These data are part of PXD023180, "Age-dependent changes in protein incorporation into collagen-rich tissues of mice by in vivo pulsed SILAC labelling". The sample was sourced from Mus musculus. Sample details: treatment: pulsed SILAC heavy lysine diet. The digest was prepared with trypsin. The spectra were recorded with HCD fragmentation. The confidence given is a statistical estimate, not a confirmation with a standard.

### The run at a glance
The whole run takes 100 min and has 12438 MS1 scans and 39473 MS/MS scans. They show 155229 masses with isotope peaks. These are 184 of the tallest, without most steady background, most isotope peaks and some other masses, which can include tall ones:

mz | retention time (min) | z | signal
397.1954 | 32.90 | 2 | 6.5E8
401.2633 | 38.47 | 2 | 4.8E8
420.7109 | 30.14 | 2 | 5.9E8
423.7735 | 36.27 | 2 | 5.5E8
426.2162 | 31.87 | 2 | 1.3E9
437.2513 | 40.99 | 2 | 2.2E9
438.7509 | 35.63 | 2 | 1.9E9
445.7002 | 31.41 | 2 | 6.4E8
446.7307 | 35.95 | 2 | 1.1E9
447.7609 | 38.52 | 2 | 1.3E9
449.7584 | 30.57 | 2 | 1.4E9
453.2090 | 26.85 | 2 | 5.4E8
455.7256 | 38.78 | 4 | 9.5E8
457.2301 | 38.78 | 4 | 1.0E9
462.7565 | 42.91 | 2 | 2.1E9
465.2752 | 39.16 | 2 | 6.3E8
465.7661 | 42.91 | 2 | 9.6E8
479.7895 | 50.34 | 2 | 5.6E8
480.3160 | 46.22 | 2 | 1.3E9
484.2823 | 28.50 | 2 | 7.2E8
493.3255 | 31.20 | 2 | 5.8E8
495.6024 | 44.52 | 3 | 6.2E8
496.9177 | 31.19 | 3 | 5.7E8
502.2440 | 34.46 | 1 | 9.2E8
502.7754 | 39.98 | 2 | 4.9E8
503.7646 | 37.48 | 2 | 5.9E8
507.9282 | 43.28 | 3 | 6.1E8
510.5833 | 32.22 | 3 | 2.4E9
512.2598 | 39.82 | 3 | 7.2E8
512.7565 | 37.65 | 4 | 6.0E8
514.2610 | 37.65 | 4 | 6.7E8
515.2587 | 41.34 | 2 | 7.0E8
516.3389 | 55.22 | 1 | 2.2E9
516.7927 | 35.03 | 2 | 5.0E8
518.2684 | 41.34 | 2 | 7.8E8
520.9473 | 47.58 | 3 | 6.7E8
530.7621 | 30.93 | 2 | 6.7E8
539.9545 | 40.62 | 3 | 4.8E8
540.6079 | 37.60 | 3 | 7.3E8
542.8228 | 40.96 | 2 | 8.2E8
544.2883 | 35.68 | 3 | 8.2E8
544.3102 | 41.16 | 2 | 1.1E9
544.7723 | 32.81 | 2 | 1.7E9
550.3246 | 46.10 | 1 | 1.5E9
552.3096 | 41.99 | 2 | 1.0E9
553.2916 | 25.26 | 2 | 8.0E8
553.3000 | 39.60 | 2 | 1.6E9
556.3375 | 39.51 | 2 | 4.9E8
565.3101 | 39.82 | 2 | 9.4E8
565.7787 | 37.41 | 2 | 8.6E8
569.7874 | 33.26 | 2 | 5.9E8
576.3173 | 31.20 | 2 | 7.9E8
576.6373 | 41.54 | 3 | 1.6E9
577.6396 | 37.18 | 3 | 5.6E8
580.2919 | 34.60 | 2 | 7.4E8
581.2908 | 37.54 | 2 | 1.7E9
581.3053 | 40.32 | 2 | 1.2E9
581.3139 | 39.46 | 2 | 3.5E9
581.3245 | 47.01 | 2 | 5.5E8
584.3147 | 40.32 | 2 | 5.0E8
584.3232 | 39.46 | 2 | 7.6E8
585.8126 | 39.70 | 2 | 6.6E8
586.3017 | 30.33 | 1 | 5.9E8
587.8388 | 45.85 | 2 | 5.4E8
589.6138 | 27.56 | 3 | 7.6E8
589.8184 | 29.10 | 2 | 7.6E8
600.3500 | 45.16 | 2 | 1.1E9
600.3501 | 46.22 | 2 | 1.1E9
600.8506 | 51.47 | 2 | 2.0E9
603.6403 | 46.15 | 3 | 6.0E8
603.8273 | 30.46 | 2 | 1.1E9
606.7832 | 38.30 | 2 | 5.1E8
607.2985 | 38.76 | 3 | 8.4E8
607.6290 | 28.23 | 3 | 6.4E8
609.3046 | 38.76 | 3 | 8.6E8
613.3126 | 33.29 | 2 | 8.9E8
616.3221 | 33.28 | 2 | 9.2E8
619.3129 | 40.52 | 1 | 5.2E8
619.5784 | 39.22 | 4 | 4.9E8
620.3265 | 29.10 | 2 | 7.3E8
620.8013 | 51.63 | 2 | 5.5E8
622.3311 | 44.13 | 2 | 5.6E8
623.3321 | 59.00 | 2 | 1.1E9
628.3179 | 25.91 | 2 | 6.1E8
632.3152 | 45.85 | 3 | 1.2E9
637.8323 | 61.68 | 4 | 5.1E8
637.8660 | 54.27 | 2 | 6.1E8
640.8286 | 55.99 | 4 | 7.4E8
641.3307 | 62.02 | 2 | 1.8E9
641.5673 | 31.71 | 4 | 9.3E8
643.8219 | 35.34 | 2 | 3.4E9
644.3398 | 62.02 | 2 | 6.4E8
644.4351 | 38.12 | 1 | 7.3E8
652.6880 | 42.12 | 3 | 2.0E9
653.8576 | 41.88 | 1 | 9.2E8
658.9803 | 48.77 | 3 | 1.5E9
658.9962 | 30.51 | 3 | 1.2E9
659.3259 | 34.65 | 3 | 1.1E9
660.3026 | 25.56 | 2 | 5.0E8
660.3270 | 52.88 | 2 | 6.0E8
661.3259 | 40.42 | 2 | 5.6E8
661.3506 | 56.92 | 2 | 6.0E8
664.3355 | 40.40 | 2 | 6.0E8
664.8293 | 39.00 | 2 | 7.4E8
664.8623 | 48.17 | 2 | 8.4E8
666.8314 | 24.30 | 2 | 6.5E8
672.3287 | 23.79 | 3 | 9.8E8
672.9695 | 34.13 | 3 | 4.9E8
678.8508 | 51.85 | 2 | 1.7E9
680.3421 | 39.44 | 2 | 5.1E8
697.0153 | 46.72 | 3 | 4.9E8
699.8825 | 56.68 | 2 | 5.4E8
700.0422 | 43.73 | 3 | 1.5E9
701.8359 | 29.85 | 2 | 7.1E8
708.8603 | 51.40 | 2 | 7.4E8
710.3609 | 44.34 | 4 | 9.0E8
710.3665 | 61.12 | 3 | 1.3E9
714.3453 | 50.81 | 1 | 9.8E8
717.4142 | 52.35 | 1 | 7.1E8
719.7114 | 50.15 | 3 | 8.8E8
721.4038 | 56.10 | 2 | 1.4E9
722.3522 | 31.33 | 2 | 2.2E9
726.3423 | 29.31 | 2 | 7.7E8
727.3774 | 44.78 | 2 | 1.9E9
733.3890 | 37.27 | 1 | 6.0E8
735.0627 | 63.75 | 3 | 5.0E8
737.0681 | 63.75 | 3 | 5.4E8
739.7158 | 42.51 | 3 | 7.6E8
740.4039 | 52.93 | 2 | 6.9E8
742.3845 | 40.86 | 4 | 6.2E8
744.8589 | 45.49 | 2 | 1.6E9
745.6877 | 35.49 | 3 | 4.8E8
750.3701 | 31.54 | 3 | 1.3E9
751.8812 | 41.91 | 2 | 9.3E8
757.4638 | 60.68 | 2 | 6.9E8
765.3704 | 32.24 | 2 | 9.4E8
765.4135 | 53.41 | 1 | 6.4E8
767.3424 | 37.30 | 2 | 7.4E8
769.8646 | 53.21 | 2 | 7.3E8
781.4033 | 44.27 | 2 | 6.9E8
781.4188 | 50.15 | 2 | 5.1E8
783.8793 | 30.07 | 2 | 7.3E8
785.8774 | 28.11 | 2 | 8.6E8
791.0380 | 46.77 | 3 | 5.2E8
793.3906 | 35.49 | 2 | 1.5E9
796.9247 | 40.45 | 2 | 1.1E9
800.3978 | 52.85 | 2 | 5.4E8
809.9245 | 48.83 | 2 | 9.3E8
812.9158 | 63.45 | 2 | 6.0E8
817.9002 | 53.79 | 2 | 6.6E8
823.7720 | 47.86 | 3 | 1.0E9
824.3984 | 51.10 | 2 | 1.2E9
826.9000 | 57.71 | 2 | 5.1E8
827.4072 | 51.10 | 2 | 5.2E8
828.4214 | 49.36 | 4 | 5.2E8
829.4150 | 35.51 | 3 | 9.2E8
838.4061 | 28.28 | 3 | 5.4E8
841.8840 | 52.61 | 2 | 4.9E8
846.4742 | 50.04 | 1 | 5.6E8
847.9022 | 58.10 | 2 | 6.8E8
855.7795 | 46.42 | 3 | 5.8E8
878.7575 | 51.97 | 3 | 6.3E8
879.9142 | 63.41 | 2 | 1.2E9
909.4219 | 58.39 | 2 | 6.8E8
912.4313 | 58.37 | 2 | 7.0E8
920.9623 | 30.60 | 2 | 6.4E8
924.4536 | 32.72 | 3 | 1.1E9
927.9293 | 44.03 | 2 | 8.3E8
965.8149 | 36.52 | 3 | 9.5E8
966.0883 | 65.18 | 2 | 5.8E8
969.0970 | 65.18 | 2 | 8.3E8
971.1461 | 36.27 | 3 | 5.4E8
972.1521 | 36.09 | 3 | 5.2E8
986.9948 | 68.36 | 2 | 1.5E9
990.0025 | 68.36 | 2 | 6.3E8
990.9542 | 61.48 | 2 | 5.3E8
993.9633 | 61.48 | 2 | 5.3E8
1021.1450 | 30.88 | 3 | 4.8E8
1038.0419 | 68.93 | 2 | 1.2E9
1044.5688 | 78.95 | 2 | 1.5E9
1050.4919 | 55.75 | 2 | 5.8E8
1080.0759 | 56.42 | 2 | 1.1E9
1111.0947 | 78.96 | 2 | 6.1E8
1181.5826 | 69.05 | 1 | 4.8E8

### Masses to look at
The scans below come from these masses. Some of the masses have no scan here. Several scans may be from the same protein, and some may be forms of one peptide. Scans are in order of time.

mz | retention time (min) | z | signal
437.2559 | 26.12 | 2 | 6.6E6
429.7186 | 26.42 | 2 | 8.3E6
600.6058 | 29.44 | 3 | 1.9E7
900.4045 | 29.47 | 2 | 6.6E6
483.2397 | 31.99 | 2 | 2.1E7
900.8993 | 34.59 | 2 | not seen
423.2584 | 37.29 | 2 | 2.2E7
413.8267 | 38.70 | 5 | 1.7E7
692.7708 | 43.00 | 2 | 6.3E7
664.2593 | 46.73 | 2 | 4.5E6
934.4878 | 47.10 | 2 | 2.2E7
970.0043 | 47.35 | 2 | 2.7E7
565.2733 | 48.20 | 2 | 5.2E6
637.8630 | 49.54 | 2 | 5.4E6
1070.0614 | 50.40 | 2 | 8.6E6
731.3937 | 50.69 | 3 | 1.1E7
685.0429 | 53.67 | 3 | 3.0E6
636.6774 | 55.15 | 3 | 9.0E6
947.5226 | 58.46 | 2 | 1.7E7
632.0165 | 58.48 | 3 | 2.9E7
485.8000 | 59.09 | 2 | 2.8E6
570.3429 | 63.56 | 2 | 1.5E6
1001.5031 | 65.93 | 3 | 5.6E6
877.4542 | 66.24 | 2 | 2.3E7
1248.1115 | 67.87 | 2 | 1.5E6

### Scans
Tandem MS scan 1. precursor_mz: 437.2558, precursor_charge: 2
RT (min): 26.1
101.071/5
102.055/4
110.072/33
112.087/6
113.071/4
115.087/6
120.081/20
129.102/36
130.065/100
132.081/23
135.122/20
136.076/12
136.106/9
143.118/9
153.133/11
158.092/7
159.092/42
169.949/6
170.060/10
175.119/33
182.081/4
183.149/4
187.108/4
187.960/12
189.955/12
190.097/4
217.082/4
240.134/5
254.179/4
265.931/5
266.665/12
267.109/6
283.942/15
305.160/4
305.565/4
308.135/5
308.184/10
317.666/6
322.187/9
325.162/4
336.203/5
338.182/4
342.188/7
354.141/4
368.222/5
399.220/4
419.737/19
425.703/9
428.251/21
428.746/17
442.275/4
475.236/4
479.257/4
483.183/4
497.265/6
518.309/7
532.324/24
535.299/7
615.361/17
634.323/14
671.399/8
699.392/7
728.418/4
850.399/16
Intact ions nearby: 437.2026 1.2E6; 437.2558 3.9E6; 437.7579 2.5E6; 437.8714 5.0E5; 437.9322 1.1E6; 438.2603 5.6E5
Ion assignments:
175.119	y(1)
322.187	y(2)
532.324	y(4)
266.665	y(4)²⁺
342.188	b(3)
699.392	b(6)
305.160	y(2)-NH3
671.399	y(5)-NH3
336.203	y(5)-NH3²⁺
728.418	y(6)-NH3
325.162	b(3)-NH3
535.299	b(5)-NH3
101.071	a(1)
158.092	a(2)
428.251	p-H2O²⁺
428.746	p-NH3²⁺
112.087	imm(R-NH3)
120.081	imm(F)
Possible peptides:
#1 QGRPLFR (prob. 80%)
Protein: Neutrophilic granule protein (Ngp, O08692), if the peptide is right

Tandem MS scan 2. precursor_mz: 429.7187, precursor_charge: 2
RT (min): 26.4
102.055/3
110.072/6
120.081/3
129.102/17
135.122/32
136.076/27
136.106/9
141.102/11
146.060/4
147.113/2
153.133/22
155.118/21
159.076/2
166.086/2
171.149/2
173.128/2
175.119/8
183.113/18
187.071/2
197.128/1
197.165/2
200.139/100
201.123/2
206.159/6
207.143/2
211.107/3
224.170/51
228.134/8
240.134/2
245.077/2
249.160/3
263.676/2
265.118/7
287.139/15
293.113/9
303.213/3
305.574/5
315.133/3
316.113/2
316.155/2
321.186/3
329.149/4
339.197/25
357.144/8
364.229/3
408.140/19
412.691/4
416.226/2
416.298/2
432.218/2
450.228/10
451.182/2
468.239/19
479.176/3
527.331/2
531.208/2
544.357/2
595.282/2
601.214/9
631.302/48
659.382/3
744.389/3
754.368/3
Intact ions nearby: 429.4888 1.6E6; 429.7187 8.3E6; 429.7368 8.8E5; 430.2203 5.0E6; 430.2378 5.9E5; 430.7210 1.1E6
Ion assignments:
153.133	y(1)
224.170	y(2)
339.197	y(3)
468.239	y(4)
631.302	y(5)
316.155	y(5)²⁺
744.389	y(6)
228.134	b(2)
135.122	y(1)-H2O
136.106	y(1)-NH3
206.159	y(2)-H2O
207.143	y(2)-NH3
321.186	y(3)-H2O
450.228	y(4)-H2O
211.107	b(2)-NH3
200.139	a(2)
159.076	int. DA-CO
187.071	int. DA
245.077	int. ED
265.118	int. YE-CO
293.113	int. YE
316.113	int. EDA
408.140	int. YED
479.176	int. YEDA
102.055	imm(E)
136.076	imm(Y)
Possible peptides:
#1 NIYEDAK(+6.02) (prob. 99%)
Protein: Neutrophilic granule protein (Ngp, O08692)

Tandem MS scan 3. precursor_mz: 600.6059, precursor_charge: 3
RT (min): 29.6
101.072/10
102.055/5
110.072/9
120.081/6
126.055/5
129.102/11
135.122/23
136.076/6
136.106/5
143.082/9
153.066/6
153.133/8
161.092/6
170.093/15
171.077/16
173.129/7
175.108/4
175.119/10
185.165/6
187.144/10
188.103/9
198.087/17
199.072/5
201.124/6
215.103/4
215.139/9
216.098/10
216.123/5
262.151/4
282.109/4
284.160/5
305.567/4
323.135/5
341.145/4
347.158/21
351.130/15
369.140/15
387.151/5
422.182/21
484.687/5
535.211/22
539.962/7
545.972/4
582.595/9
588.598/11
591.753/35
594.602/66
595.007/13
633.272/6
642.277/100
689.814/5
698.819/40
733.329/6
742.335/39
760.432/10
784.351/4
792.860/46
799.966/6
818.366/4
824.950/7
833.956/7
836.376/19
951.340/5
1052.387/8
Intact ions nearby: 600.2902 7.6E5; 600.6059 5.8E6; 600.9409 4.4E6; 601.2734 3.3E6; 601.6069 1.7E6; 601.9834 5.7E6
Ion assignments:
175.119	y(1)
262.151	y(2)
422.182	y(3)
347.158	y(5)²⁺
484.687	y(7)²⁺
535.211	y(8)²⁺
591.753	y(9)²⁺
642.277	y(10)²⁺
698.819	y(11)²⁺
742.335	y(12)²⁺
792.860	y(13)²⁺
836.376	y(14)²⁺
216.098	b(2)
689.814	b(12)²⁺
951.340	y(7)-NH3
1052.387	y(8)-NH3
633.272	y(10)-H2O²⁺
733.329	y(12)-H2O²⁺
784.351	y(13)-NH3²⁺
198.087	b(2)-H2O
199.072	b(2)-NH3
387.151	b(4)-NH3
101.072	a(1)
188.103	a(2)
594.602	p-H2O³⁺
173.129	int. SL-CO
187.144	int. LT-CO
201.124	int. SL
215.139	int. LT
Possible peptides:
#1 QSTSLTLTC(+57.02)DRDC(+57.02)SR (prob. 99%)
Protein: Neutrophilic granule protein (Ngp, O08692)

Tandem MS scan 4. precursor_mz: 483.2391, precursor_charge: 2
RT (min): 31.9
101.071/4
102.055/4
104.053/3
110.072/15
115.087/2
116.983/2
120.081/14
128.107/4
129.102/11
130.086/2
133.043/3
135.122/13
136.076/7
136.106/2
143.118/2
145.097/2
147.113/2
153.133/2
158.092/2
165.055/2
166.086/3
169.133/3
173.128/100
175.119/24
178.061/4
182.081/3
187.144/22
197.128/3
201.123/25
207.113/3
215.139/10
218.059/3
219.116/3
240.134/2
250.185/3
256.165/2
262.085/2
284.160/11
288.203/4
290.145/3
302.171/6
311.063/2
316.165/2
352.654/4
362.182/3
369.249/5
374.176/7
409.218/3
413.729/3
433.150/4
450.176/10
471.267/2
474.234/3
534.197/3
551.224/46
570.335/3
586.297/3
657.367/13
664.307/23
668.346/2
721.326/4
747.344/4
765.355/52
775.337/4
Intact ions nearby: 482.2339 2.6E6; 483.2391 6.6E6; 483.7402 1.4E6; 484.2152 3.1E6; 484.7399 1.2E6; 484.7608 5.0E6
Ion assignments:
175.119	y(1)
290.145	y(2)
450.176	y(3)
551.224	y(4)
664.307	y(5)
765.355	y(6)
201.123	b(2)
302.171	b(3)
158.092	y(1)-NH3
433.150	y(3)-NH3
534.197	y(4)-NH3
747.344	y(6)-H2O
374.176	y(6)-H2O²⁺
284.160	b(3)-H2O
173.128	a(2)
474.234	p-H2O²⁺
187.144	int. LT-CO
197.128	int. LT-H2O
215.139	int. LT
262.085	int. TC(+57.02)
133.043	imm(C(cam))
Possible peptides:
#1 SLTLTC(+57.02)DR (prob. 99%)
Protein: Neutrophilic granule protein (Ngp, O08692)

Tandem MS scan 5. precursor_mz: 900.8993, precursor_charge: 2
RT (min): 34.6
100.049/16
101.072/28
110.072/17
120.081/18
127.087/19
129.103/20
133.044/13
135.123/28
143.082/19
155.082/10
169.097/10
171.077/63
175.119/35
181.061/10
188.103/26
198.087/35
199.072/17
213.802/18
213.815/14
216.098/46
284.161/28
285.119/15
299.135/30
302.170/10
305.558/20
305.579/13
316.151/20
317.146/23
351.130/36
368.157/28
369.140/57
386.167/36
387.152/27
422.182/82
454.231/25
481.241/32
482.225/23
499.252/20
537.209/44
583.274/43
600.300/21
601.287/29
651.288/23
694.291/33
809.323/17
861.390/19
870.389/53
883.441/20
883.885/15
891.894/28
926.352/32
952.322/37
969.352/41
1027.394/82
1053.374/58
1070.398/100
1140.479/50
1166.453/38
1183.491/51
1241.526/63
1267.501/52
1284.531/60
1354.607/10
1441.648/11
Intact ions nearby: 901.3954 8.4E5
Relative to scan 3, the neutral mass is about 0.99 Da heavier. Shared peaks include that scan's b(2), y(1) and y(3).
Ion assignments:
175.119	y(1)
422.182	y(3)
537.209	y(4)
694.291	y(5)
809.323	y(6)
969.352	y(7)
1070.398	y(8)
1183.491	y(9)
1284.531	y(10)
216.098	b(2)
317.146	b(3)
952.322	y(7)-NH3
1053.374	y(8)-NH3
1166.453	y(9)-NH3
1267.501	y(10)-NH3
198.087	b(2)-H2O
199.072	b(2)-NH3
299.135	b(3)-H2O
386.167	b(4)-H2O
387.152	b(4)-NH3
499.252	b(5)-H2O
600.300	b(6)-H2O
601.287	b(6)-NH3
101.072	a(1)
188.103	a(2)
891.894	p-H2O²⁺
284.161	int. TSL-H2O
302.170	int. TSL
133.044	imm(C(cam))
Possible peptides:
#1 QSTSLTLTC(+57.02)DR(+0.98)DC(+57.02)SR (prob. 90%)
Protein: Neutrophilic granule protein (Ngp, O08692)

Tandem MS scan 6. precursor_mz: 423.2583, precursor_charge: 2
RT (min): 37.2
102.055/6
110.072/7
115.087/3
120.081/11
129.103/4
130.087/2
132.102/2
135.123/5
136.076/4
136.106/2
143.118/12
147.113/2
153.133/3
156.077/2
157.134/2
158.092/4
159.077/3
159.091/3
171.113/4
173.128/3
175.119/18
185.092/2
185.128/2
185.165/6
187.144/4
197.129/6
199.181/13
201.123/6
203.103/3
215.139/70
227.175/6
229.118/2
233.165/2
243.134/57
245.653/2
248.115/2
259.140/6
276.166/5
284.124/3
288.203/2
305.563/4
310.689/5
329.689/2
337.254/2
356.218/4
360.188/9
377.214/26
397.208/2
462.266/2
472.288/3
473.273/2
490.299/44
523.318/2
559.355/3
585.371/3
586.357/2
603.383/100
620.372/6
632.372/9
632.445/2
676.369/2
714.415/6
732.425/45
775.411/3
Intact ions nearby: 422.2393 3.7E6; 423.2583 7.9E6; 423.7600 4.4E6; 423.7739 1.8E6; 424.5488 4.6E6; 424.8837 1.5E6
Ion assignments:
175.119	y(1)
288.203	y(2)
490.299	y(4)
245.653	y(4)²⁺
603.383	y(5)
732.425	y(6)
243.134	b(2)
356.218	b(3)
158.092	y(1)-NH3
472.288	y(4)-H2O
473.273	y(4)-NH3
585.371	y(5)-H2O
586.357	y(5)-NH3
714.415	y(6)-H2O
215.139	a(2)
185.092	int. TT-H2O
203.103	int. TT
102.055	imm(E)
Possible peptides:
#1 LELTTLR (prob. 90%)
Protein: Vomeronasal 2, receptor27 (Vmn2r27, A0A3B2WB88)

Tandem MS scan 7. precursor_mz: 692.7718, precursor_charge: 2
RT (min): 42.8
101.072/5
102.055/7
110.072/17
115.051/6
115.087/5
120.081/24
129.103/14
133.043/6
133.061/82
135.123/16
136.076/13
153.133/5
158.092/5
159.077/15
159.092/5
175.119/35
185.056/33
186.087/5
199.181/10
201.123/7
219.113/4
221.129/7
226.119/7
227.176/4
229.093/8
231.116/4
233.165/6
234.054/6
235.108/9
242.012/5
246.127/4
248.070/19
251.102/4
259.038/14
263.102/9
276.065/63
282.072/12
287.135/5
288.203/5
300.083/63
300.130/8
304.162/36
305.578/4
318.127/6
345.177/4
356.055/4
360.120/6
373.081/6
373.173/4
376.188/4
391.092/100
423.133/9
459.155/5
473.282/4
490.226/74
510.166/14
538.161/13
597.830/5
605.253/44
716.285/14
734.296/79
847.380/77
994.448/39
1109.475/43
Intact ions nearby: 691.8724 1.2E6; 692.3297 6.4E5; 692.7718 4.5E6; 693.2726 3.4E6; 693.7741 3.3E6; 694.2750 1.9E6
Ion assignments:
175.119	y(1)
304.162	y(2)
490.226	y(4)
605.253	y(5)
734.296	y(6)
847.380	y(7)
994.448	y(8)
1109.475	y(9)
276.065	b(2)
391.092	b(3)
538.161	b(4)
158.092	y(1)-NH3
287.135	y(2)-NH3
716.285	y(6)-H2O
373.081	b(3)-H2O
248.070	a(2)
510.166	a(4)
235.108	int. DF-CO
263.102	int. DF
376.188	int. DFL
423.133	int. C(+57.02)DF
102.055	imm(E)
120.081	imm(F)
133.043	imm(C(cam))
Possible peptides:
#1 DC(+57.02)DFLEDGEER (prob. 99%)
Protein: Neutrophilic granule protein (Ngp, O08692)

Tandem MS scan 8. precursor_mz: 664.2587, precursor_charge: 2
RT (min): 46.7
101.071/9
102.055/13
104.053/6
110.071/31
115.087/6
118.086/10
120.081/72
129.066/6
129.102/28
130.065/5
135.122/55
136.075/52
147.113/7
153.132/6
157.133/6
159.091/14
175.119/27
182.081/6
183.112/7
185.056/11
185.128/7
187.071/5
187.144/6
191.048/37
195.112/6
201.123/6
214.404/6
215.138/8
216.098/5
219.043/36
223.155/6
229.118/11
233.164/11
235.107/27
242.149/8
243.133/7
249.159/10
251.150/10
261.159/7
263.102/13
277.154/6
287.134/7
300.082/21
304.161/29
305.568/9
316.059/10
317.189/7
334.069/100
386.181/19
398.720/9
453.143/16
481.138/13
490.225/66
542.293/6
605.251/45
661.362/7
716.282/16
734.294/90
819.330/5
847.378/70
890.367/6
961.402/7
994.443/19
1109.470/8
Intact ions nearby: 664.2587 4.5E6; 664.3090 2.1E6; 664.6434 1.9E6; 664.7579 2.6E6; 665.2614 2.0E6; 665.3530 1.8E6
Against scan 7, the neutral mass is about 57.03 Da lighter. Recurring here: that scan's y(1), y(2), y(4), y(5), y(6), y(7), y(8) and y(9). Moved by the same mass: that scan's b(2) to 219.043, b(3) to 334.069, b(4) to 481.138.
Ion assignments:
175.119	y(1)
304.161	y(2)
490.225	y(4)
605.251	y(5)
734.294	y(6)
847.378	y(7)
994.443	y(8)
1109.470	y(9)
219.043	b(2)
334.069	b(3)
481.138	b(4)
287.134	y(2)-NH3
716.282	y(6)-H2O
316.059	b(3)-H2O
191.048	a(2)
453.143	a(4)
187.071	int. GE
215.138	int. LE-CO
233.164	int. FL-CO
235.107	int. DF-CO
243.133	int. LE
261.159	int. FL
263.102	int. DF
102.055	imm(E)
120.081	imm(F)
Possible peptides:
#1 DCDFLEDGEER (prob. 99%)
Protein: Neutrophilic granule protein (Ngp, O08692)

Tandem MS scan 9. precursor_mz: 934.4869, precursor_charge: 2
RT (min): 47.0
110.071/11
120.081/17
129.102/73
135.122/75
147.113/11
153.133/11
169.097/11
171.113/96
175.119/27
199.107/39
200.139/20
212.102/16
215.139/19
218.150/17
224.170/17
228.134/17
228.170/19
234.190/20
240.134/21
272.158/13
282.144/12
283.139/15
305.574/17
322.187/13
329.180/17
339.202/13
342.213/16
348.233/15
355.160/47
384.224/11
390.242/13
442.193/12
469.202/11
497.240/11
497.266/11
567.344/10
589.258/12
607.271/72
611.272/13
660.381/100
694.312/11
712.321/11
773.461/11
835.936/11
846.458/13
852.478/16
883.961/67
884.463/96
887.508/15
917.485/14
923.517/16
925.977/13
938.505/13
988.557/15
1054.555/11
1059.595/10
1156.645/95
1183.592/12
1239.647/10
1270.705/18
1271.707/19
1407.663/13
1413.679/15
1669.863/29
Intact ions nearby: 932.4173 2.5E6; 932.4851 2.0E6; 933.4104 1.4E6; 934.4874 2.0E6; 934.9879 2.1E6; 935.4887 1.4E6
Ion assignments:
175.119	y(1)
322.187	y(2)
660.381	y(5)
773.461	y(6)
887.508	y(7)
988.557	y(8)
1059.595	y(9)
1156.645	y(10)
1669.863	y(15)
883.961	y(16)²⁺
199.107	b(2)
712.321	b(7)
694.312	b(7)-H2O
171.113	a(2)
925.977	p-NH3²⁺
282.144	int. PPS
283.139	int. NPA
329.180	int. TNI
339.202	int. PLQ
120.081	imm(F)
884.463	y(16)²⁺ M+1
Possible peptides:
#1 TPPSSQNPATNIPLQFR (prob. 99%)
Protein: Neutrophilic granule protein (Ngp, O08692)

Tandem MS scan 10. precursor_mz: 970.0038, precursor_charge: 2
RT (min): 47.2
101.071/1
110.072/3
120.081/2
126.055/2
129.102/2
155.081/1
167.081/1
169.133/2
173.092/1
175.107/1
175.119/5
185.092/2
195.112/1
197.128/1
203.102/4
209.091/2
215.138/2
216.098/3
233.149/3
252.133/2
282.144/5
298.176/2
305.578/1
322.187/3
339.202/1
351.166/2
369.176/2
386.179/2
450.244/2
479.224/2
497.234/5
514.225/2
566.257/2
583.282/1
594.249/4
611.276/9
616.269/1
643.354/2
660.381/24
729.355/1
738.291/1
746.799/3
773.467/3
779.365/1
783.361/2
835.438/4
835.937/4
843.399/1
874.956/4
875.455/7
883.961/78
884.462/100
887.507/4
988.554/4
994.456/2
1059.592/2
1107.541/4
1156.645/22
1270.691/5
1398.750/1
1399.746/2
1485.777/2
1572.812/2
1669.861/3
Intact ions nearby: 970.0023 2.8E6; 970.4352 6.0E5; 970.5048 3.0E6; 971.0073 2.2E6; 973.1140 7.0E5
Against scan 9, the neutral mass is about 71.03 Da heavier. The peaks in common include scan 9's y(5), y(6), y(7), y(8), y(9), y(10), y(15) and y(16)²⁺. Shifted by that mass: that scan's b(7) to 783.361 (b(8) here).
Ion assignments:
175.119	y(1)
322.187	y(2)
450.244	y(3)
660.381	y(5)
773.467	y(6)
887.507	y(7)
988.554	y(8)
1059.592	y(9)
1156.645	y(10)
1270.691	y(11)
1398.750	y(12)
1485.777	y(13)
1572.812	y(14)
1669.861	y(15)
835.438	y(15)²⁺
883.961	y(16)²⁺
173.092	b(2)
783.361	b(8)
643.354	y(5)-NH3
874.956	y(16)-H2O²⁺
875.455	y(16)-NH3²⁺
155.081	b(2)-H2O
252.133	b(3)-H2O
167.081	int. PS-H2O
185.092	int. PS
195.112	int. PP
216.098	int. SQ
282.144	int. PPS
339.202	int. PLQ
369.176	int. PPSS
497.234	int. PPSSQ
514.225	int. PSSQN
611.276	int. PPSSQN
101.071	imm(Q)
120.081	imm(F)
835.937	y(15)²⁺ M+1
884.462	y(16)²⁺ M+1
1399.746	y(12) M+1
Possible peptides:
#1 ATPPSSQNPATNIPLQFR (prob. 99%)
Protein: Neutrophilic granule protein (Ngp, O08692)

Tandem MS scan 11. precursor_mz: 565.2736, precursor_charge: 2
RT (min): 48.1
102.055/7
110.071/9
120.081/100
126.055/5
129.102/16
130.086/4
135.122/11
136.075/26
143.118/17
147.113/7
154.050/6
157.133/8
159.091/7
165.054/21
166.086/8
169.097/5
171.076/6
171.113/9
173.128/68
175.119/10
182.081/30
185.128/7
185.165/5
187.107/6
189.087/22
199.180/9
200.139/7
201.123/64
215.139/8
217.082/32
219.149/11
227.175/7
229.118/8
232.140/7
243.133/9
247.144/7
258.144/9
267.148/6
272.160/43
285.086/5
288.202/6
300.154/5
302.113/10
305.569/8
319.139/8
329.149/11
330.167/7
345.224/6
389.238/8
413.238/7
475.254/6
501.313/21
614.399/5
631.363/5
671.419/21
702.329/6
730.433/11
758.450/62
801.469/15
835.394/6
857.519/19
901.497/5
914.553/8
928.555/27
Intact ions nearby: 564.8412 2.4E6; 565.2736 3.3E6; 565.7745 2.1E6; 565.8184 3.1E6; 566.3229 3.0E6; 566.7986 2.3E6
Ion assignments:
182.081	y(1)
329.149	y(2)
702.329	b(6)
102.055	imm(E)
120.081	imm(F)
136.075	imm(Y)
Possible peptides:
#1 TKDIEDVFY (prob. 55%)
Protein: Serine/arginine-rich splicing factor 1 (Srsf1, Q6PDM2), if the peptide is right

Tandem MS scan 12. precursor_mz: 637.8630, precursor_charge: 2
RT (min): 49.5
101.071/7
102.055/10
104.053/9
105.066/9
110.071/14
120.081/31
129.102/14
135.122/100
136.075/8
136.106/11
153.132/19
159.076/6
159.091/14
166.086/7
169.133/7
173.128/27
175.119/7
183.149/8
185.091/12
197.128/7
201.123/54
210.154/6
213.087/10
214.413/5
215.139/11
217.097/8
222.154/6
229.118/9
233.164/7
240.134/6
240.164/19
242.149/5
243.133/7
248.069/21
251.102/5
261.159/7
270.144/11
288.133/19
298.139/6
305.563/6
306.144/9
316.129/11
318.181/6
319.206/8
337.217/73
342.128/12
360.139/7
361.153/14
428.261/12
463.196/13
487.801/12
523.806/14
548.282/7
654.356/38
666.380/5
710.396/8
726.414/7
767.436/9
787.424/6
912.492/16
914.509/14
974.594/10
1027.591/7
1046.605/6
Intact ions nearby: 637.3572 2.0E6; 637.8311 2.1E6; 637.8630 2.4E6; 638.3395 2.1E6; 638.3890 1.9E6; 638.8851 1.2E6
Ion assignments:
153.132	y(1)
240.164	y(2)
337.217	y(3)
726.414	y(6)
912.492	y(7)
1046.605	y(8)
523.806	y(8)²⁺
229.118	b(2)
135.122	y(1)-H2O
136.106	y(1)-NH3
222.154	y(2)-H2O
319.206	y(3)-H2O
201.123	a(2)
463.196	int. WEF
102.055	imm(E)
120.081	imm(F)
159.091	imm(W)
Possible peptides:
#1 DIK(+6.02)WEFIPSK(+6.02) (prob. 99%)
Protein: V-type proton ATPase catalytic subunit A (Atp6v1a, P50516)

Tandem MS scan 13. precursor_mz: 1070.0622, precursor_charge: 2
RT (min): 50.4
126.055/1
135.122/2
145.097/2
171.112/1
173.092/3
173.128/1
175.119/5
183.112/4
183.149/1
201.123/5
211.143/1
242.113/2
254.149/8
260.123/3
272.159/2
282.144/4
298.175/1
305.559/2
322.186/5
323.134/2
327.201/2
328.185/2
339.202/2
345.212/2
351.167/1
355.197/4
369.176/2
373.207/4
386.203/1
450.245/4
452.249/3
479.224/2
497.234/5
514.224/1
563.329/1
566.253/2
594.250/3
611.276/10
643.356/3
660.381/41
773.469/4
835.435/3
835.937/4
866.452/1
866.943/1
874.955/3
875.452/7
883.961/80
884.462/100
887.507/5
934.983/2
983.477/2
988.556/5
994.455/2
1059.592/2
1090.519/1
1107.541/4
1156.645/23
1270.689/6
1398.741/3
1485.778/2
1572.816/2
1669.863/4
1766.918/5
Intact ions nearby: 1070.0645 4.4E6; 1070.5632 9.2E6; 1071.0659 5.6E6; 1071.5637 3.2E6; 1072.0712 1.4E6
Compared with scan 10, this peptide measures about 200.12 Da heavier. The peaks in common include that scan's y(10), y(11), y(12), y(13), y(14), y(15), y(15)²⁺ and y(16)²⁺. Moved by the same mass: scan 10's b(2) to 373.207 (b(4) here), b(8) to 983.477 (b(10) here).
Ion assignments:
175.119	y(1)
322.186	y(2)
450.245	y(3)
563.329	y(4)
660.381	y(5)
773.469	y(6)
887.507	y(7)
988.556	y(8)
1059.592	y(9)
1156.645	y(10)
1270.689	y(11)
1398.741	y(12)
1485.778	y(13)
1572.816	y(14)
1669.863	y(15)
835.435	y(15)²⁺
1766.918	y(16)
883.961	y(16)²⁺
201.123	b(2)
272.159	b(3)
373.207	b(4)
983.477	b(10)
643.356	y(5)-NH3
874.955	y(16)-H2O²⁺
875.452	y(16)-NH3²⁺
183.112	b(2)-H2O
254.149	b(3)-H2O
355.197	b(4)-H2O
452.249	b(5)-H2O
173.128	a(2)
345.212	a(4)
145.097	int. AT-CO
173.092	int. AT
183.149	int. IP-CO
211.143	int. IP
242.113	int. SAT-H2O
260.123	int. SAT
282.144	int. PPS
339.202	int. PLQ
369.176	int. PPSS
497.234	int. PPSSQ
514.224	int. PSSQN
611.276	int. PPSSQN
835.937	y(15)²⁺ M+1
884.462	y(16)²⁺ M+1
Possible peptides:
#1 LSATPPSSQNPATNIPLQFR (prob. 99%)
Protein: Neutrophilic granule protein (Ngp, O08692)

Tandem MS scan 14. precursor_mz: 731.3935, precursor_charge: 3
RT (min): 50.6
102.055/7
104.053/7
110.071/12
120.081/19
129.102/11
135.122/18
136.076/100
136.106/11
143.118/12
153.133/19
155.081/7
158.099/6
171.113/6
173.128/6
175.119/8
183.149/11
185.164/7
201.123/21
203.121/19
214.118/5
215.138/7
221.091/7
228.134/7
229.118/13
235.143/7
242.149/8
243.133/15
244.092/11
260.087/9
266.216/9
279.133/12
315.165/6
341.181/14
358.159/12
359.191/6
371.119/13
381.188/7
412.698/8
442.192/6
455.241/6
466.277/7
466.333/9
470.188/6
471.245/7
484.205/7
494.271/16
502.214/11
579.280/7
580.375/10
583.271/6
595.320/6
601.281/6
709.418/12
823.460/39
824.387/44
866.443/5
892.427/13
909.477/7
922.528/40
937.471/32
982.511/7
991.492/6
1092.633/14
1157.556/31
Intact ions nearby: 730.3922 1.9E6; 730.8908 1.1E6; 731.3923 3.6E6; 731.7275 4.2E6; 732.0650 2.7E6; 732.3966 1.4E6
Ion assignments:
153.133	y(1)
266.216	y(2)
466.333	y(4)
580.375	y(5)
709.418	y(6)
823.460	y(7)
922.528	y(8)
1092.633	y(10)
381.188	b(4)
494.271	b(5)
595.320	b(6)
824.387	b(9)
412.698	b(9)²⁺
937.471	b(10)
1157.556	b(12)
579.280	b(12)²⁺
135.122	y(1)-H2O
136.106	y(1)-NH3
129.102	a(2)
466.277	a(5)
909.477	a(10)
143.118	int. GI-CO
171.113	int. GI
173.128	int. SL-CO
201.123	int. SL
214.118	int. VN
215.138	int. IT
221.091	int. YG
229.118	int. DI
244.092	int. NE
315.165	int. NSL
102.055	imm(E)
110.071	imm(H)
136.076	imm(Y)
Possible peptides:
#1 VGSHITGGDIYGIVNENSLIK(+6.02) (prob. 99%)
Protein: V-type proton ATPase catalytic subunit A (Atp6v1a, P50516)

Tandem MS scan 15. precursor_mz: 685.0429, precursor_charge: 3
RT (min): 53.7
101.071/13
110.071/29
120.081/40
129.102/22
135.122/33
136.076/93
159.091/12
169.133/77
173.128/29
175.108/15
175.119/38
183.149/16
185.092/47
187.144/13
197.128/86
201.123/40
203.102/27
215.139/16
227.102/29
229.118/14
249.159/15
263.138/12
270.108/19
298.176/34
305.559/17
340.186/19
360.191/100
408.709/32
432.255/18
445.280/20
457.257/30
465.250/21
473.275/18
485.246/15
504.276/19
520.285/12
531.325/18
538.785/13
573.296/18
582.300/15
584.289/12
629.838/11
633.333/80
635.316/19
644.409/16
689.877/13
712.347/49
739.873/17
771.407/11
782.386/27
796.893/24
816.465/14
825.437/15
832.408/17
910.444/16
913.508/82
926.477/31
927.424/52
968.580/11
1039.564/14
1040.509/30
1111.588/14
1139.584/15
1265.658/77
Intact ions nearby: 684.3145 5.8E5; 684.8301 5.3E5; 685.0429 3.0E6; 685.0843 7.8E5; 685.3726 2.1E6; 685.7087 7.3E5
Ion assignments:
175.119	y(1)
584.289	y(5)
712.347	y(7)
825.437	y(8)
926.477	y(9)
1039.564	y(10)
520.285	y(10)²⁺
1265.658	y(12)
633.333	y(12)²⁺
689.877	y(13)²⁺
771.407	y(14)²⁺
203.102	b(2)
185.092	b(2)-H2O
298.176	b(3)-H2O
175.108	a(2)
340.186	int. LPE
360.191	int. PVY
473.275	int. IPVY
101.071	imm(Q)
110.071	imm(H)
136.076	imm(Y)
Possible peptides:
#1 TTIPVYLPEITIGAHQGSR (prob. 99%)
Protein: NADH dehydrogenase [ubiquinone] 1 alpha subcomplex subunit 10, mitochondrial (Ndufa10, Q99LC3)

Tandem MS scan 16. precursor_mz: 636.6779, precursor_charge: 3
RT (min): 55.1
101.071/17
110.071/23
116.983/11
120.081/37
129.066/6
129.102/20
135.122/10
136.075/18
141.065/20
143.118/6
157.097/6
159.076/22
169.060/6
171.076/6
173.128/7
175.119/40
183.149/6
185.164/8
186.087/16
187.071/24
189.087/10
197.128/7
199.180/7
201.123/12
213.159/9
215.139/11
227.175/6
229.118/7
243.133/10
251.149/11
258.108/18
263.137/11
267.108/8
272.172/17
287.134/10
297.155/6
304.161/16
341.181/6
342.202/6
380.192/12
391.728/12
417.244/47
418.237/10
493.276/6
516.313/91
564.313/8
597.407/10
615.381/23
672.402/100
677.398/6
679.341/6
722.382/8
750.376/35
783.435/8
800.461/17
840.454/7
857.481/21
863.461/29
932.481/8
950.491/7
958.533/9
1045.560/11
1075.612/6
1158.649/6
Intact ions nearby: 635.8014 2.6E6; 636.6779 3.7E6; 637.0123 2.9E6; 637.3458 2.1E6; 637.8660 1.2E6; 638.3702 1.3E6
Ion assignments:
175.119	y(1)
304.161	y(2)
417.244	y(3)
516.313	y(4)
615.381	y(5)
672.402	y(6)
800.461	y(7)
857.481	y(8)
958.533	y(9)
1045.560	y(10)
1158.649	y(11)
187.071	b(2)
258.108	b(3)
750.376	b(7)
863.461	b(8)
950.491	b(9)
287.134	y(2)-NH3
783.435	y(7)-NH3
391.728	y(7)-H2O²⁺
840.454	y(8)-NH3
169.060	b(2)-H2O
932.481	b(9)-H2O
159.076	a(2)
722.382	a(7)
129.102	int. GV-CO
157.097	int. GV
171.076	int. ST-H2O
173.128	int. LS-CO
185.164	int. VL-CO
186.087	int. GQ
189.087	int. ST
199.180	int. LL-CO
201.123	int. LS
213.159	int. VL
215.139	int. LE-CO
227.175	int. LL
243.133	int. LE
251.149	int. HL
267.108	int. EH
342.202	int. VLE
380.192	int. LEH
493.276	int. LEHL
101.071	imm(Q)
110.071	imm(H)
Possible peptides:
#1 ADALEHLLSTGQGVVLER (prob. 99%)
Protein: NADH dehydrogenase [ubiquinone] 1 alpha subcomplex subunit 10, mitochondrial (Ndufa10, Q99LC3)

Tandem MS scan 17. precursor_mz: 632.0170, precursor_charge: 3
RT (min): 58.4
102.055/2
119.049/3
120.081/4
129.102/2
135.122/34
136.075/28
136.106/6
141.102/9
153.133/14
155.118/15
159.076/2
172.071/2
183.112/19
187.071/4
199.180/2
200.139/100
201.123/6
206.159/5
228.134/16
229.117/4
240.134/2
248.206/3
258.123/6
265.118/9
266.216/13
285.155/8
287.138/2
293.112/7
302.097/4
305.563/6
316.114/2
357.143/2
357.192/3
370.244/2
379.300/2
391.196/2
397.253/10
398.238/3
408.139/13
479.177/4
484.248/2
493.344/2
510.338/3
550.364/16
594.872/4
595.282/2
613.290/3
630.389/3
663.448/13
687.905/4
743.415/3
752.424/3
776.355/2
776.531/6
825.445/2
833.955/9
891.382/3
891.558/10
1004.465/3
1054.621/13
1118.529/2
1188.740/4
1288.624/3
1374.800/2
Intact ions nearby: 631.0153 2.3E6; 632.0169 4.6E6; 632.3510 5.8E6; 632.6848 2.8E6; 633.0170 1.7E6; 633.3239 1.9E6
Compared with scan 2, this peptide measures about 1035.61 Da heavier. Recurring here: that scan's b(2) and y(1). Moved by the same mass, divided by the ion's charge: that scan's y(3) to 1374.800 (y(12) here), y(5)²⁺ to 833.955 (y(14)²⁺ here).
Ion assignments:
153.133	y(1)
266.216	y(2)
379.300	y(3)
493.344	y(4)
550.364	y(5)
663.448	y(6)
776.531	y(7)
891.558	y(8)
1054.621	y(9)
1188.740	y(10)
594.872	y(10)²⁺
630.389	y(11)²⁺
1374.800	y(12)
687.905	y(12)²⁺
752.424	y(13)²⁺
833.955	y(14)²⁺
228.134	b(2)
391.196	b(3)
135.122	y(1)-H2O
136.106	y(1)-NH3
248.206	y(2)-H2O
743.415	y(13)-H2O²⁺
825.445	y(14)-NH3²⁺
200.139	a(2)
159.076	int. DA-CO
172.071	int. GN
187.071	int. DA
201.123	int. DI-CO
206.159	int. AK(+6.02)
229.117	int. DI
265.118	int. YE-CO
285.155	int. IGN
293.112	int. YE
316.114	int. EDA
398.238	int. IIGN
408.139	int. YED
479.177	int. YEDA
484.248	int. DAK(+6.02)Y
102.055	imm(E)
136.075	imm(Y)
Possible peptides:
#1 NIYEDAK(+6.02)YDIIGNILK(+6.02) (prob. 99%)
Protein: Neutrophilic granule protein (Ngp, O08692)

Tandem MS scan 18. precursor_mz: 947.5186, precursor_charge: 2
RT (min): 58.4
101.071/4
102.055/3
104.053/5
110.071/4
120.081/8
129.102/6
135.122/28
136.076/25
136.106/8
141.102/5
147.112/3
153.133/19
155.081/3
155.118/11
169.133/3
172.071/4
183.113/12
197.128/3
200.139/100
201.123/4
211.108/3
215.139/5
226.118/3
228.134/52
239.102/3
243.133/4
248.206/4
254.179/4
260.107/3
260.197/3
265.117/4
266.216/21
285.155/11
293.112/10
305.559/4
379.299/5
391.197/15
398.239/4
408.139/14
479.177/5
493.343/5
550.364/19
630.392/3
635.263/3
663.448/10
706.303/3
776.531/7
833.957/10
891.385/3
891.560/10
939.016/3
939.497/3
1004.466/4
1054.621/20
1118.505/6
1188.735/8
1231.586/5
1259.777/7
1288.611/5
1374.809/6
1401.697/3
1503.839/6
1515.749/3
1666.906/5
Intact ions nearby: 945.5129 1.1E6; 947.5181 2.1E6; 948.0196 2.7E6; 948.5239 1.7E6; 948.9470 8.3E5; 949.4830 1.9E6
Same neutral mass as scan 17, at another charge and at about the same time. Shared peaks include scan 17's y(6), y(7), y(8), y(9), y(10), y(11)²⁺, y(12) and y(14)²⁺.
Ion assignments:
153.133	y(1)
266.216	y(2)
379.299	y(3)
493.343	y(4)
550.364	y(5)
663.448	y(6)
776.531	y(7)
891.560	y(8)
1054.621	y(9)
1188.735	y(10)
1259.777	y(11)
630.392	y(11)²⁺
1374.809	y(12)
1503.839	y(13)
1666.906	y(14)
833.957	y(14)²⁺
228.134	b(2)
391.197	b(3)
635.263	b(5)
706.303	b(6)
1118.505	b(9)
1231.586	b(10)
1401.697	b(12)
1515.749	b(13)
135.122	y(1)-H2O
136.106	y(1)-NH3
248.206	y(2)-H2O
211.108	b(2)-NH3
200.139	a(2)
172.071	int. GN
265.117	int. YE-CO
285.155	int. IGN
293.112	int. YE
398.239	int. IIGN
408.139	int. YED
479.177	int. YEDA
102.055	imm(E)
136.076	imm(Y)
Possible peptides:
#1 NIYEDAK(+6.02)YDIIGNILK(+6.02) (prob. 99%)
Protein: Neutrophilic granule protein (Ngp, O08692)

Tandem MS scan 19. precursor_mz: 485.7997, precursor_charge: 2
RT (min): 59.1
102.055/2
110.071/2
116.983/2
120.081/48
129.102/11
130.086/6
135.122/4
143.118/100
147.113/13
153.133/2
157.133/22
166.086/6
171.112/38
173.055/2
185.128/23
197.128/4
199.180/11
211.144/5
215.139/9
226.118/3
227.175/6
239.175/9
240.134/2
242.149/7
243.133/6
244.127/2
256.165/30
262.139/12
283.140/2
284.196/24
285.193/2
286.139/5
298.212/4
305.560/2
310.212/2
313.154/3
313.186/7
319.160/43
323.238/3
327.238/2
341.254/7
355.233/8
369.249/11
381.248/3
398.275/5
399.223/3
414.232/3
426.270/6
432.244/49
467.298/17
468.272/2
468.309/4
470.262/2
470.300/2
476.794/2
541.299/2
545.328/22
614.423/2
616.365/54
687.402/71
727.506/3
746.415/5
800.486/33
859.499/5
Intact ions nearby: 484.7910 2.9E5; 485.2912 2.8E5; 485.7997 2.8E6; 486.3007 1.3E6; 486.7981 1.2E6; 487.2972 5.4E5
Ion assignments:
147.113	y(1)
262.139	y(2)
319.160	y(3)
432.244	y(4)
545.328	y(5)
616.365	y(6)
687.402	y(7)
800.486	y(8)
171.112	b(2)
284.196	b(3)
355.233	b(4)
426.270	b(5)
129.102	y(1)-H2O
130.086	y(1)-NH3
244.127	y(2)-H2O
414.232	y(4)-H2O
143.118	a(2)
327.238	a(4)
398.275	a(5)
476.794	p-H2O²⁺
157.133	int. LA-CO
173.055	int. GD
185.128	int. LA
199.180	int. LL-CO
227.175	int. LL
256.165	int. LAA
286.139	int. LGD
298.212	int. LLA
369.249	int. LLAA
399.223	int. ILGD
Possible peptides:
#1 GLLAAILGDK (prob. 99%)
Protein: NADH dehydrogenase [ubiquinone] 1 alpha subcomplex subunit 10, mitochondrial (Ndufa10, Q99LC3)

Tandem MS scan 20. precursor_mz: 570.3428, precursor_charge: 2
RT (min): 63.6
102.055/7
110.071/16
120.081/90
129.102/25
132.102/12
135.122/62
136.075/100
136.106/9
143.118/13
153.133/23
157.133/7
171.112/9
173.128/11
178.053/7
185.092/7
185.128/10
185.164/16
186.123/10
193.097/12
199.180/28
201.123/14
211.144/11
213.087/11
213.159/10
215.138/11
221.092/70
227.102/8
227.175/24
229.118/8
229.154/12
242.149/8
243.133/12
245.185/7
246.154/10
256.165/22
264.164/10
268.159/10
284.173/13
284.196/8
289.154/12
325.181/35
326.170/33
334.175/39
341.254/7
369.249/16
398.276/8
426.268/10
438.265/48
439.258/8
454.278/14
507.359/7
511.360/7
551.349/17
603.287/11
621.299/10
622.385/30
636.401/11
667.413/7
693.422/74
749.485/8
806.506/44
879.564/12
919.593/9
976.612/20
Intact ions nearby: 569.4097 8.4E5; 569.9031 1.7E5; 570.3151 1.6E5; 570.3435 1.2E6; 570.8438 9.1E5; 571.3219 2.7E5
Ion assignments:
153.133	y(1)
268.159	y(2)
325.181	y(3)
438.265	y(4)
551.349	y(5)
622.385	y(6)
693.422	y(7)
806.506	y(8)
919.593	y(9)
976.612	y(10)
221.092	b(2)
334.175	b(3)
135.122	y(1)-H2O
136.106	y(1)-NH3
193.097	a(2)
143.118	int. GL-CO
157.133	int. LA-CO
171.112	int. GL
185.128	int. LA
199.180	int. LL-CO
227.175	int. LL
256.165	int. LAA
284.196	int. GLL
369.249	int. LLAA
136.075	imm(Y)
Possible peptides:
#1 YGLLAAILGDK(+6.02) (prob. 99%)
Protein: NADH dehydrogenase [ubiquinone] 1 alpha subcomplex subunit 10, mitochondrial (Ndufa10, Q99LC3)

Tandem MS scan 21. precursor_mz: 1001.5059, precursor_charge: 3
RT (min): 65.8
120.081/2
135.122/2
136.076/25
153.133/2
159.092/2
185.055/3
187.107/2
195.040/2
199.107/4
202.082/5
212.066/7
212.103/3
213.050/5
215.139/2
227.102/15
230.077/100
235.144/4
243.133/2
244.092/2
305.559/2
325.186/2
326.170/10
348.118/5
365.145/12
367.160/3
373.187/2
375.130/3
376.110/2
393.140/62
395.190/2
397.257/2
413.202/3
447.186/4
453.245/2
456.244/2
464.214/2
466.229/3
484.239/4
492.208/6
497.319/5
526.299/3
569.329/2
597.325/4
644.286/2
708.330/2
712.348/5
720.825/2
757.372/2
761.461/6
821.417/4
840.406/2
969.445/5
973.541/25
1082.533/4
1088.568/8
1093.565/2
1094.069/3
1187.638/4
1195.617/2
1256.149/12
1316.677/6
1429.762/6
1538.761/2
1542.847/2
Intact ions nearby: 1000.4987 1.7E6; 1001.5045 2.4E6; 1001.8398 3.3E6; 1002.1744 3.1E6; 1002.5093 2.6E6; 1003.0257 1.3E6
Ion assignments:
153.133	y(1)
397.257	y(3)
526.299	y(4)
761.461	y(6)
973.541	y(8)
1088.568	y(9)
1187.638	y(10)
1316.677	y(11)
1429.762	y(12)
1542.847	y(13)
1093.565	y(19)²⁺
1256.149	y(22)²⁺
230.077	b(2)
393.140	b(3)
492.208	b(4)
135.122	y(1)-H2O
212.066	b(2)-H2O
213.050	b(2)-NH3
375.130	b(3)-H2O
376.110	b(3)-NH3
202.082	a(2)
365.145	a(3)
464.214	a(4)
187.107	int. VS
199.107	int. PE-CO
215.139	int. EI-CO
227.102	int. PE
243.133	int. EI
244.092	int. DQ
326.170	int. VPE
413.202	int. PEVS
484.239	int. PEVSA
597.325	int. PEVSAL
708.330	int. PDTK(+6.02)EM
136.076	imm(Y)
1094.069	y(19)²⁺ M+1
Possible peptides:
#1 DNYVPEVSALDQEIIEVDPDTK(+6.02)EMLK(+6.02) (prob. 99%)
Protein: Small ribosomal subunit protein eS17 (Rps17, P63276)

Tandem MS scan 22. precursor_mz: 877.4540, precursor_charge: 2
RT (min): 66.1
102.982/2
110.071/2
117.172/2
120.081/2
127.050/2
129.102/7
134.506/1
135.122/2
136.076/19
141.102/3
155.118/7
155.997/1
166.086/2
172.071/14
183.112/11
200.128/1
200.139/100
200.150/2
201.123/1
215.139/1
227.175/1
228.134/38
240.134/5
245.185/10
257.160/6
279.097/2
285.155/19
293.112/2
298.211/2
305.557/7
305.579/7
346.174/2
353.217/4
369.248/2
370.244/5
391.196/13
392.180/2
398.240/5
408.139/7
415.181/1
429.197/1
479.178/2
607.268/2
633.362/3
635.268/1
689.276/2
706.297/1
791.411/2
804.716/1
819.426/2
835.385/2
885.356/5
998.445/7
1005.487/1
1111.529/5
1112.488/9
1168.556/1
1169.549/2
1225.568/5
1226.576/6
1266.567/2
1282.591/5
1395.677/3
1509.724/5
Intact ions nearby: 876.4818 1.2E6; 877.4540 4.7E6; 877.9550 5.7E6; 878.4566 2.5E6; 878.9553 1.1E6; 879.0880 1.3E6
Compared with scan 18, the neutral mass is about 140.13 Da lighter. Recurring here: scan 18's b(2), b(3), b(5) and b(6).
Ion assignments:
245.185	y(2)
228.134	b(2)
391.196	b(3)
635.268	b(5)
706.297	b(6)
1112.488	b(9)
1225.568	b(10)
1395.677	b(12)
1509.724	b(13)
227.175	y(2)-H2O
398.240	y(4)-H2O
689.276	b(6)-NH3
200.139	a(2)
607.268	a(5)
172.071	int. GN
279.097	int. YD
285.155	int. IGN
293.112	int. YE
392.180	int. YDI
408.139	int. YED
479.178	int. YEDA
136.076	imm(Y)
1226.576	b(10) M+1
Possible peptides:
#1 NIYEDAKYDIIGNIL (prob. 99%)
Protein: Neutrophilic granule protein (Ngp, O08692)

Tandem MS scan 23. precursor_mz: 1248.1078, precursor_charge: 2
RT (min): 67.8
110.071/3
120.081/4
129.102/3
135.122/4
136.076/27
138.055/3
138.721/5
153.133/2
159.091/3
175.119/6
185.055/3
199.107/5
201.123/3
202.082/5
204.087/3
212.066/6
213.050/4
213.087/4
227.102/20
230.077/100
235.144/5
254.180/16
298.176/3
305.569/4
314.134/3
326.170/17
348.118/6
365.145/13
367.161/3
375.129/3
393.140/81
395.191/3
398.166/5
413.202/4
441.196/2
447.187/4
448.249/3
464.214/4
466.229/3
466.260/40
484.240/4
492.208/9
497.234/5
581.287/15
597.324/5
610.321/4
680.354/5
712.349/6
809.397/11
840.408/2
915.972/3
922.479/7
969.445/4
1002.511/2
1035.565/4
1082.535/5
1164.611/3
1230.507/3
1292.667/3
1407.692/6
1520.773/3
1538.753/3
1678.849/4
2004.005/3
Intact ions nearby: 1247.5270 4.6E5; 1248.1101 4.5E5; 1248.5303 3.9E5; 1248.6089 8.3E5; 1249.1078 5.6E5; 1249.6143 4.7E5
Against scan 21, the neutral mass is about 507.29 Da lighter. The peaks in common include scan 21's b(2), b(3), b(4) and y(1). Moved by the same mass: scan 21's y(9) to 581.287 (y(5) here), y(10) to 680.354 (y(6) here), y(11) to 809.397 (y(7) here), y(12) to 922.479 (y(8) here), y(13) to 1035.565 (y(9) here).
Ion assignments:
153.133	y(1)
254.180	y(2)
466.260	y(4)
581.287	y(5)
680.354	y(6)
809.397	y(7)
922.479	y(8)
1035.565	y(9)
1164.611	y(10)
1292.667	y(11)
1407.692	y(12)
1520.773	y(13)
1678.849	y(15)
2004.005	y(18)
1002.511	y(18)²⁺
230.077	b(2)
393.140	b(3)
492.208	b(4)
135.122	y(1)-H2O
448.249	y(4)-H2O
212.066	b(2)-H2O
213.050	b(2)-NH3
375.129	b(3)-H2O
202.082	a(2)
365.145	a(3)
464.214	a(4)
199.107	int. PE-CO
213.087	int. DP
227.102	int. PE
314.134	int. PDT
326.170	int. VPE
413.202	int. PEVS
441.196	int. EVDP
484.240	int. PEVSA
597.324	int. PEVSAL
136.076	imm(Y)
Possible peptides:
#1 DNYVPEVSALDQEIIEVDPDTK(+6.02) (prob. 99%)
Protein: Small ribosomal subunit protein eS17 (Rps17, P63276)

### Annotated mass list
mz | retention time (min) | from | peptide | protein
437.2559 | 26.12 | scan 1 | QGRPLFR (uncertain) | Ngp, if the peptide is right
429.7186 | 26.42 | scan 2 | NIYEDAK(+6.02) | Ngp
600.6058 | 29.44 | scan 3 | QSTSLTLTC(+57.02)DRDC(+57.02)SR | Ngp
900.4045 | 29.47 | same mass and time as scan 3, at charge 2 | QSTSLTLTC(+57.02)DRDC(+57.02)SR | Ngp
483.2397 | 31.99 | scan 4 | SLTLTC(+57.02)DR | Ngp
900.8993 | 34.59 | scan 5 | QSTSLTLTC(+57.02)DR(+0.98)DC(+57.02)SR | Ngp
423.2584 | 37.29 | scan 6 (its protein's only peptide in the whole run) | LELTTLR | Vmn2r27 (rests on one peptide)
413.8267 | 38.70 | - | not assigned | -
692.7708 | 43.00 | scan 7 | DC(+57.02)DFLEDGEER | Ngp
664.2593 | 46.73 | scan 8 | DCDFLEDGEER | Ngp
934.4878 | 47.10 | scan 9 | TPPSSQNPATNIPLQFR | Ngp
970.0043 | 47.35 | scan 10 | ATPPSSQNPATNIPLQFR | Ngp
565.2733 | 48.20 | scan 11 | TKDIEDVFY (uncertain) | Srsf1, if the peptide is right
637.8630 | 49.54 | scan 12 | DIK(+6.02)WEFIPSK(+6.02) | Atp6v1a
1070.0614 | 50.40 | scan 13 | LSATPPSSQNPATNIPLQFR | Ngp
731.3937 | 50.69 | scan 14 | VGSHITGGDIYGIVNENSLIK(+6.02) | Atp6v1a
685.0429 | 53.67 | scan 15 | TTIPVYLPEITIGAHQGSR | Ndufa10
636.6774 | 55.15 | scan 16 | ADALEHLLSTGQGVVLER | Ndufa10
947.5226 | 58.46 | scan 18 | NIYEDAK(+6.02)YDIIGNILK(+6.02) | Ngp
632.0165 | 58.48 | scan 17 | NIYEDAK(+6.02)YDIIGNILK(+6.02) | Ngp
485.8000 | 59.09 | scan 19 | GLLAAILGDK | Ndufa10
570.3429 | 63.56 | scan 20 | YGLLAAILGDK(+6.02) | Ndufa10
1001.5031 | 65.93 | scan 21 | DNYVPEVSALDQEIIEVDPDTK(+6.02)EMLK(+6.02) | Rps17
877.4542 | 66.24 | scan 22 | NIYEDAKYDIIGNIL | Ngp
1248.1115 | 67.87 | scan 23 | DNYVPEVSALDQEIIEVDPDTK(+6.02) | Rps17

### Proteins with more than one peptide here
- Scans 2, 3, 4, 5, 7, 8, 9, 10, 13, 17, 18 and 22: 9 peptides of Neutrophilic granule protein (Ngp, O08692). These scans cover residues 51-70, 86-96, 107-121 and 150-165 of its 167 residues. Scan 1 may belong here too.
- Scans 12 and 14: 2 peptides of V-type proton ATPase catalytic subunit A (Atp6v1a, P50516). These scans cover residues 130-139 and 143-163 of its 617 residues.
- Scans 15, 16, 19 and 20: 4 peptides of NADH dehydrogenase [ubiquinone] 1 alpha subcomplex subunit 10, mitochondrial (Ndufa10, Q99LC3). These scans cover residues 38-48, 144-161 and 308-326 of its 355 residues.
- Scans 21 and 23: 2 peptides of Small ribosomal subunit protein eS17 (Rps17, P63276). These scans cover residues 82-107 of its 135 residues.